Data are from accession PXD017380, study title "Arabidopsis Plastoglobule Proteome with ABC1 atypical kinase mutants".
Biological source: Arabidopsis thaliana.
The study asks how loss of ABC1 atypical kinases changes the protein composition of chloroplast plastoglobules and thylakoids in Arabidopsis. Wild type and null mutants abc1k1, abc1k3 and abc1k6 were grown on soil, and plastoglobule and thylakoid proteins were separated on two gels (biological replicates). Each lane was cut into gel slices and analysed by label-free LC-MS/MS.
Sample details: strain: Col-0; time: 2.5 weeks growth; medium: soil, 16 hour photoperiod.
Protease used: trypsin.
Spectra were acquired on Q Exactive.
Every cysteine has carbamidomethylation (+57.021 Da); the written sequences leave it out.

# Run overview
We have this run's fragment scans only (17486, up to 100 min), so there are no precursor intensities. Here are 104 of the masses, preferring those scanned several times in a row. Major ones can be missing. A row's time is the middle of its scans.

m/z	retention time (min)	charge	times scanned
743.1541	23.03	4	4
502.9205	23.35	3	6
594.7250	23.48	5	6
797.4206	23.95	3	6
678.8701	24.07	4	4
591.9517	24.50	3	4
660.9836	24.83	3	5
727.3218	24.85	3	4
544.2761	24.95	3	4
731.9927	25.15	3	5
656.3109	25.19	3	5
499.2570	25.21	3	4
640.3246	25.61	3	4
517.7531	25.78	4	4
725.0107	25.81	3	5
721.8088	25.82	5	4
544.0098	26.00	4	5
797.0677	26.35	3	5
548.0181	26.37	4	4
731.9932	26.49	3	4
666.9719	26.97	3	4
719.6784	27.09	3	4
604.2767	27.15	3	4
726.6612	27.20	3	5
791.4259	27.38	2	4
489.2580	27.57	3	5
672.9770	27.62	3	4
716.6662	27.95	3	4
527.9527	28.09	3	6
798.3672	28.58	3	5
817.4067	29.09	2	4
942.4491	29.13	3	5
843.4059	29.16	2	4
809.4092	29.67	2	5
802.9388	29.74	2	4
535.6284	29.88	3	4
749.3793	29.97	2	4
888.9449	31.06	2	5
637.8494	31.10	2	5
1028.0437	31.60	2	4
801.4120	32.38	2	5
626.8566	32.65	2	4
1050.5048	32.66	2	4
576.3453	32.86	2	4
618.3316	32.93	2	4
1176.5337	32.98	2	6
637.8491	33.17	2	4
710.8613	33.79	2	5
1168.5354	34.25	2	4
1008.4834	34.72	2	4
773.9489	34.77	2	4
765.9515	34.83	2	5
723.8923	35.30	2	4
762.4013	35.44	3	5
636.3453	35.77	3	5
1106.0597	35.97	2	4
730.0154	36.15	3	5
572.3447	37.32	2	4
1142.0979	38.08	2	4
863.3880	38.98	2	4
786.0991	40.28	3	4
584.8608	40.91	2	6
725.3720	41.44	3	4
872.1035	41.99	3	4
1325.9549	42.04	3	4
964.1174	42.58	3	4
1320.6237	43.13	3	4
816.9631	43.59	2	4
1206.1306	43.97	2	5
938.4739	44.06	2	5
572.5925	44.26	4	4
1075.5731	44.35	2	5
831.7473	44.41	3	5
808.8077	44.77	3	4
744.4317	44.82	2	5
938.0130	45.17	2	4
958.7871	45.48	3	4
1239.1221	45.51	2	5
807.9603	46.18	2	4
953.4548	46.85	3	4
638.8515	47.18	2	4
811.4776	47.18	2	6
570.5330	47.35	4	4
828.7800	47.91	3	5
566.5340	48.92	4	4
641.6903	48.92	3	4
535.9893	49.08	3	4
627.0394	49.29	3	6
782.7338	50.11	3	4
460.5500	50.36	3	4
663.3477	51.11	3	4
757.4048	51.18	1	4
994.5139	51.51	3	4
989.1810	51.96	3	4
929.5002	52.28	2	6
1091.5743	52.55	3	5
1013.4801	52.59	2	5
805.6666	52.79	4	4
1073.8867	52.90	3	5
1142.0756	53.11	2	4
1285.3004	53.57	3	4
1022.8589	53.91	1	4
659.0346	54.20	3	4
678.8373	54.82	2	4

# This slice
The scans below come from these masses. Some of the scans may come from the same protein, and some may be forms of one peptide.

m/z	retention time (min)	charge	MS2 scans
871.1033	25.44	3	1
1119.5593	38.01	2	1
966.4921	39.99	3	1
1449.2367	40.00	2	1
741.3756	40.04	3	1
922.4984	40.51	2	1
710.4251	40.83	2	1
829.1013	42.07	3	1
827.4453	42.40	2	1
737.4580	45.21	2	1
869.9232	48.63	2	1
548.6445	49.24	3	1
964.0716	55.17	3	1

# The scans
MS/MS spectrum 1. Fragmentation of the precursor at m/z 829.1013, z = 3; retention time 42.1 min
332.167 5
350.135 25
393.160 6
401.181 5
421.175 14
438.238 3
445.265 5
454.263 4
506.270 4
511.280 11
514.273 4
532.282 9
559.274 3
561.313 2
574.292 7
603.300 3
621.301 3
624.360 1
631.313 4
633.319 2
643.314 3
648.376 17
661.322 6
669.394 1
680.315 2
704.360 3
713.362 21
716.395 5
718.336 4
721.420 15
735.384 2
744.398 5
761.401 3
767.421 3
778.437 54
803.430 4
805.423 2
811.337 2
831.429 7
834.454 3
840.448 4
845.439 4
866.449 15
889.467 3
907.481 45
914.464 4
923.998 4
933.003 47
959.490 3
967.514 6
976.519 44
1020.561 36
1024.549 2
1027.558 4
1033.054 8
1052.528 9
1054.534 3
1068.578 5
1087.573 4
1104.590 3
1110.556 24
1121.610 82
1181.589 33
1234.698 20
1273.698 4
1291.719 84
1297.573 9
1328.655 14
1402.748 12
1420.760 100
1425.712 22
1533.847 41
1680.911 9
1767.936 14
Ranking:
1. YDAAISPSFIEGLTLEGPIGHAAR (99%)
Annotated peaks:
511.28 → y_5
624.36 → y_6
721.42 → y_7
778.44 → y_8
907.48 → y_9
1020.56 → y_10
1121.61 → y_11
561.31 → y_11(2+)
1234.70 → y_12
1291.72 → y_13
1420.76 → y_14
1533.85 → y_15
767.42 → y_15(2+)
1680.91 → y_16
1767.94 → y_17
933.00 → y_18(2+)
976.52 → y_19(2+)
1033.05 → y_20(2+)
1068.58 → y_21(2+)
350.14 → b_3
421.18 → b_4
718.34 → b_7
761.40 → y_8-17
889.47 → y_9-18
1104.59 → y_11-17
1273.70 → y_13-18
1402.75 → y_14-18
924.00 → y_18-18(2+)
967.51 → y_19-18(2+)
1024.55 → y_20-17(2+)
574.29 → PSFIE internal
631.31 → PSFIEG internal

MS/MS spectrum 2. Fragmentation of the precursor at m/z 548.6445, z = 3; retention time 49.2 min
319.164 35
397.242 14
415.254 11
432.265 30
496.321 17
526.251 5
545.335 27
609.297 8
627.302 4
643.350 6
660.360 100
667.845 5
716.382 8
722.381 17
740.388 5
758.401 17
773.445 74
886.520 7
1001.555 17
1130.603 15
Ranking:
1. TILSVEDIIDLIGDK (99%)
Annotated peaks:
319.16 → y_3
545.34 → y_5
660.36 → y_6
773.45 → y_7
886.52 → y_8
1001.56 → y_9
1130.60 → y_10
415.25 → b_4
758.40 → b_7
397.24 → b_4-18
496.32 → b_5-18
740.39 → b_7-18

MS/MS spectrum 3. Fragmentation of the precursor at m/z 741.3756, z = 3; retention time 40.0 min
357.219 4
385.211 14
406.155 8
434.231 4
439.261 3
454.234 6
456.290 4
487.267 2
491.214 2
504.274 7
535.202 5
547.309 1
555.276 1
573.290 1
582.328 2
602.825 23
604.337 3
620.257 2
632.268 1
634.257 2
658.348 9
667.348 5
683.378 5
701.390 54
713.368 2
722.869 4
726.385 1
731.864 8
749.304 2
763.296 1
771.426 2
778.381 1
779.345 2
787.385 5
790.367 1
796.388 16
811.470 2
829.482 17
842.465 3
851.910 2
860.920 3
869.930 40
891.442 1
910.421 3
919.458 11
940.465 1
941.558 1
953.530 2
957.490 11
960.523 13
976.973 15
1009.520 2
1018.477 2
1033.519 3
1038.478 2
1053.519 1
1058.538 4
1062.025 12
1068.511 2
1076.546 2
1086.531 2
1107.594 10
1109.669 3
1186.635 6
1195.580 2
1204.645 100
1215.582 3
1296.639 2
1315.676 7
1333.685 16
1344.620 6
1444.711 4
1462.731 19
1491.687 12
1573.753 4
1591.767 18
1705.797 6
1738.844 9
Ranking:
1. VGLDVFEEEPFMKPGLADTK (99%)
Annotated peaks:
434.23 → y_4
547.31 → y_5
604.34 → y_6
701.39 → y_7
829.48 → y_8
960.52 → y_9
1107.59 → y_10
1204.65 → y_11
602.83 → y_11(2+)
1333.69 → y_12
667.35 → y_12(2+)
1462.73 → y_13
731.86 → y_13(2+)
1591.77 → y_14
796.39 → y_14(2+)
1738.84 → y_15
869.93 → y_15(2+)
919.46 → y_16(2+)
976.97 → y_17(2+)
1033.52 → y_18(2+)
1062.03 → y_19(2+)
385.21 → b_4
1018.48 → b_9
683.38 → y_7-18
811.47 → y_8-18
1186.64 → y_11-18
1315.68 → y_12-18
658.35 → y_12-18(2+)
1444.71 → y_13-18
722.87 → y_13-18(2+)
1573.75 → y_14-18
787.39 → y_14-18(2+)
860.92 → y_15-18(2+)
1053.52 → y_19-17(2+)
454.23 → PGLAD internal
491.21 → DVFE internal
535.20 → FEEE internal
555.28 → PGLADT internal

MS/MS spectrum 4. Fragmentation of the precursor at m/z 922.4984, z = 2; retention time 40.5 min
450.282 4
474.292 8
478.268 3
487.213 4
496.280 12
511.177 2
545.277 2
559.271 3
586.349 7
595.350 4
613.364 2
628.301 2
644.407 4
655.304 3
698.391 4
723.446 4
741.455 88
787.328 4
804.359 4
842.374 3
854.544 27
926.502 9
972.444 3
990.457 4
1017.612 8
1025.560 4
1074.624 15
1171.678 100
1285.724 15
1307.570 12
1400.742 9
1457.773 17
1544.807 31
Ranking:
1. SVISGDNPGYLPGILDVK (99%)
Annotated peaks:
474.29 → y_4
644.41 → y_6
741.46 → y_7
854.54 → y_8
1017.61 → y_9
1074.62 → y_10
1171.68 → y_11
586.35 → y_11(2+)
1285.72 → y_12
1400.74 → y_13
1457.77 → y_14
1544.81 → y_15
559.27 → b_6
990.46 → b_10
723.45 → y_7-18
655.30 → b_7-18
972.44 → b_10-18
496.28 → PGILD internal
595.35 → PGILDV internal

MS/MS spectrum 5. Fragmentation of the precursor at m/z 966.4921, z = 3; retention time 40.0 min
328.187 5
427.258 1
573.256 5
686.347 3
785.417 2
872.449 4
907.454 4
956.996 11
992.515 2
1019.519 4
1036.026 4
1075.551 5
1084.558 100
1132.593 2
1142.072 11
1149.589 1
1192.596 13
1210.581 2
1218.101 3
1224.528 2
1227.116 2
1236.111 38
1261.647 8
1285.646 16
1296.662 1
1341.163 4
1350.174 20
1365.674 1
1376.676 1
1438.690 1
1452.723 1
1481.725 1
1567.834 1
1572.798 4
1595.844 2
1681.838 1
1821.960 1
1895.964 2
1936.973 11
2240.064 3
Ranking:
1. VVEVSTDPSAPSRPVDELFSVIPEDGR (99%)
Annotated peaks:
686.35 → y_6
785.42 → y_7
872.45 → y_8
1019.52 → y_9
1261.65 → y_11
1376.68 → y_12
1572.80 → y_14
957.00 → y_17(2+)
992.52 → y_18(2+)
1036.03 → y_19(2+)
1084.56 → y_20(2+)
1142.07 → y_21(2+)
1192.60 → y_22(2+)
1236.11 → y_23(2+)
1285.65 → y_24(2+)
1350.17 → y_25(2+)
328.19 → b_3
427.26 → b_4
1895.96 → y_17-17
1075.55 → y_20-18(2+)
1227.12 → y_23-18(2+)
1341.16 → y_25-18(2+)

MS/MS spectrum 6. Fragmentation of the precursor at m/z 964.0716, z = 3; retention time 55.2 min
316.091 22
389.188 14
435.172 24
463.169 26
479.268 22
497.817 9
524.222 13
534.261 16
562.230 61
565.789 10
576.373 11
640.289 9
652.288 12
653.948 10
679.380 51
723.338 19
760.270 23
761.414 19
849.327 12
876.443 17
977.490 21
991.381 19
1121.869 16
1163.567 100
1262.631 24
Ranking: no confident match

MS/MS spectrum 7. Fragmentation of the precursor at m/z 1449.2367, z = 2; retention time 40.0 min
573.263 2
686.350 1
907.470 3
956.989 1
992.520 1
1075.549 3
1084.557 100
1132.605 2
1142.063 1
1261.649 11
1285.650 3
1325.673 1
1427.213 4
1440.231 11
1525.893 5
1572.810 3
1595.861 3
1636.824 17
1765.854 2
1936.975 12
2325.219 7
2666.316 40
Same neutral mass as scan 5, in a different charge state and at about the same time. Recurring here: that scan's y_6, y_11, y_14, y_17(2+), y_18(2+), y_20(2+), y_21(2+) and y_24(2+).
Ranking:
1. VVEVSTDPSAPSRPVDELFSVIPEDGR (90%)
Annotated peaks:
573.26 → y_5
686.35 → y_6
1132.61 → y_10
1261.65 → y_11
1572.81 → y_14
956.99 → y_17(2+)
992.52 → y_18(2+)
1084.56 → y_20(2+)
1142.06 → y_21(2+)
1285.65 → y_24(2+)
1325.67 → b_13
1636.82 → b_16
1765.85 → b_17
2325.22 → b_22
2666.32 → b_25
1075.55 → y_20-18(2+)
1440.23 → parent-18(2+)

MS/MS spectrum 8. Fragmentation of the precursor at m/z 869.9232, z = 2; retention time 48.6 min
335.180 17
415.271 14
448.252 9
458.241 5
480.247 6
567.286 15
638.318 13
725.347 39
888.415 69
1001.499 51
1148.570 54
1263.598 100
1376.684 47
Ranking:
1. GTGFLDFLYSASDAFK (99%)
Annotated peaks:
480.25 → y_4
567.29 → y_5
638.32 → y_6
725.35 → y_7
888.42 → y_8
1001.50 → y_9
1148.57 → y_10
1263.60 → y_11
1376.68 → y_12
458.24 → b_5-18

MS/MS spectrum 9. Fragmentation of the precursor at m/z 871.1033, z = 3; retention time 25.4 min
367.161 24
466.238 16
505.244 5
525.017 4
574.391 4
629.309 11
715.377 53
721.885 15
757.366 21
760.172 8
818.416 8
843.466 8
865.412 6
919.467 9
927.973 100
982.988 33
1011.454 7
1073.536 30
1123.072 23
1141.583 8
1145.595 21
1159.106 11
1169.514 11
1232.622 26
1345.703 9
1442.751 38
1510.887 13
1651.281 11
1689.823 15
Ranking:
1. ASHAVYQPNGGSPISSTNKPISENR (90%)
Annotated peaks:
505.24 → y_4
715.38 → y_6
843.47 → y_7
1145.60 → y_10
1232.62 → y_11
1345.70 → y_12
1442.75 → y_13
721.89 → y_13(2+)
927.97 → y_18(2+)
1073.54 → y_20(2+)
1123.07 → y_21(2+)
818.42 → y_23(3+)
466.24 → b_5
629.31 → b_6
757.37 → b_7
1169.51 → b_12
919.47 → y_18-17(2+)
982.99 → y_19-18(2+)
865.41 → parent-17(3+)

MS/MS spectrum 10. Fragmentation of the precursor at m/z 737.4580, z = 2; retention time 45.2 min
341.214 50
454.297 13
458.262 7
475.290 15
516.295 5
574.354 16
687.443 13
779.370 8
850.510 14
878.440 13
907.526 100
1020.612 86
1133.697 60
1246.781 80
Ranking:
1. VQLLLGYLVQSIK (99%)
Annotated peaks:
475.29 → y_4
574.35 → y_5
687.44 → y_6
850.51 → y_7
907.53 → y_8
1020.61 → y_9
1133.70 → y_10
1246.78 → y_11
341.21 → b_3
454.30 → b_4
458.26 → y_4-17

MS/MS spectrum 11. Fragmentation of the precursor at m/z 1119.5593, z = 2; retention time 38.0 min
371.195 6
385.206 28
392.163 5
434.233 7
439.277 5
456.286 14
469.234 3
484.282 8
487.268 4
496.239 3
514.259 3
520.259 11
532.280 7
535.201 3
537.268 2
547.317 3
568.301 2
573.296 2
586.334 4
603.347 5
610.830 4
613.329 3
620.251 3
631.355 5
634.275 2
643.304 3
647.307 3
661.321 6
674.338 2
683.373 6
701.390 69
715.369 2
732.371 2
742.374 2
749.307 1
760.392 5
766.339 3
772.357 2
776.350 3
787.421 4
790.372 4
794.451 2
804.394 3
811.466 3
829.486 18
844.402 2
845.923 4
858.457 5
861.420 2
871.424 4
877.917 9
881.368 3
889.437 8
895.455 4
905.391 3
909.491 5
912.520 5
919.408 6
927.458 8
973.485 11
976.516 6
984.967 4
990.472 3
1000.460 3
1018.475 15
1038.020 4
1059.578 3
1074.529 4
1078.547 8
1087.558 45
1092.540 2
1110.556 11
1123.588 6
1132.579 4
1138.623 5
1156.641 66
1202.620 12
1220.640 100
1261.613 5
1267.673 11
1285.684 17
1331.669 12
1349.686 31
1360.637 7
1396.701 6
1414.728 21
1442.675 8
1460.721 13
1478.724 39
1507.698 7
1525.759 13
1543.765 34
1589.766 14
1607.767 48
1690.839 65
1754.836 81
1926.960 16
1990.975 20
Against scan 3, the neutral mass is about 16.00 Da heavier. The peaks in common include that scan's b_4, b_9, y_4, y_5, y_7 and y_8. Shifted by that mass, divided by the ion's charge: that scan's y_9 to 976.52, y_10 to 1123.59, y_11 to 1220.64, y_11(2+) to 610.83, y_12 to 1349.69.
Ranking:
1. VGLDVFEEEPFM[+15.9949]KPGLADTK (99%)
Annotated peaks:
434.23 → y_4
547.32 → y_5
701.39 → y_7
829.49 → y_8
976.52 → y_9
1123.59 → y_10
1220.64 → y_11
610.83 → y_11(2+)
1349.69 → y_12
1478.72 → y_13
1607.77 → y_14
804.39 → y_14(2+)
1754.84 → y_15
877.92 → y_15(2+)
927.46 → y_16(2+)
984.97 → y_17(2+)
385.21 → b_4
484.28 → b_5
631.36 → b_6
760.39 → b_7
889.44 → b_8
1018.48 → b_9
1990.98 → b_18
586.33 → y_6-18
683.37 → y_7-18
811.47 → y_8-18
912.52 → y_9-64
1156.64 → y_11-64
1202.62 → y_11-18
1285.68 → y_12-64
1331.67 → y_12-18
1414.73 → y_13-64
1460.72 → y_13-18
1543.77 → y_14-64
1589.77 → y_14-18
1690.84 → y_15-64
845.92 → y_15-64(2+)
895.46 → y_16-64(2+)
613.33 → b_6-18
742.37 → b_7-18
871.42 → b_8-18
1000.46 → b_9-18
1926.96 → b_18-64
456.29 → a_5
1087.56 → parent-64(2+)
1110.56 → parent-18(2+)
392.16 → PFM[+15.9949] internal
520.26 → PFM[+15.9949]K internal
674.34 → PFM[+15.9949]KPG internal

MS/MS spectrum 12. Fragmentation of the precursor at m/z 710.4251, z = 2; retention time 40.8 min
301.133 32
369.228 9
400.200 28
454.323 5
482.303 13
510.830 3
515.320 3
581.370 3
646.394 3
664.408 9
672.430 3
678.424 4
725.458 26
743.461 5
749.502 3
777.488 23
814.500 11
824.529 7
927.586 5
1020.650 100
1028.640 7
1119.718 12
Ranking:
1. NWVPVVPLSALPK (90%)
Annotated peaks:
515.32 → y_5
725.46 → y_7
824.53 → y_8
1020.65 → y_10
510.83 → y_10(2+)
1119.72 → y_11
301.13 → b_2
400.20 → b_3
482.30 → PLSAL internal

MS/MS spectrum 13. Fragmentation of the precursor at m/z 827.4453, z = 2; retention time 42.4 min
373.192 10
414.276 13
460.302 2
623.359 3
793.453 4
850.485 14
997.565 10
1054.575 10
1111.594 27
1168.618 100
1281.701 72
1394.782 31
Ranking:
1. VCILGGGFGGLYTALR (99%)
Annotated peaks:
623.36 → y_5
793.45 → y_7
850.49 → y_8
997.57 → y_9
1054.58 → y_10
1111.59 → y_11
1168.62 → y_12
1281.70 → y_13
1394.78 → y_14
373.19 → b_3

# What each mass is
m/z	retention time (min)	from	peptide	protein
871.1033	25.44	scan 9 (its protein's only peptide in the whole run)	ASHAVYQPNGGSPISSTNKPISENR	OPR3 (rests on one peptide)
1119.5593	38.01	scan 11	VGLDVFEEEPFM[+15.9949]KPGLADTK	HPR
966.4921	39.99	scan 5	VVEVSTDPSAPSRPVDELFSVIPEDGR	PTAC16
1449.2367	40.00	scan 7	VVEVSTDPSAPSRPVDELFSVIPEDGR	PTAC16
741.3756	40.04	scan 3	VGLDVFEEEPFMKPGLADTK	HPR
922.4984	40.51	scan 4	SVISGDNPGYLPGILDVK	CS26
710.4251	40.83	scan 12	NWVPVVPLSALPK	hypothetical protein (A0A654EN28)
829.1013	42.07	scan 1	YDAAISPSFIEGLTLEGPIGHAAR	NDC1
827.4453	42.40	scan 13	VCILGGGFGGLYTALR	NDC1
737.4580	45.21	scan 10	VQLLLGYLVQSIK	NDC1
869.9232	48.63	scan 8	GTGFLDFLYSASDAFK	hypothetical protein (A0A654EN28)
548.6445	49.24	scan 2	TILSVEDIIDLIGDK	HPR
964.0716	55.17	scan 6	unknown	-

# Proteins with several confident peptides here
- Scans 1, 10 and 13: 3 peptides of Alternative NAD(P)H-ubiquinone oxidoreductase C1, chloroplastic/mitochondrial (NDC1, Q8GXR9). These scans cover residues 83-98, 304-316 and 452-475 of its 519 residues.
- Scans 2, 3 and 11: 2 peptides of Glycerate dehydrogenase HPR, peroxisomal (HPR, Q9C9W5). These scans cover residues 48-62 and 294-313 of its 386 residues.
- Scans 8 and 12: 2 peptides of hypothetical protein (AN1_LOCUS6189, A0A654EN28). These scans cover residues 80-92 and 272-287 of its 287 residues.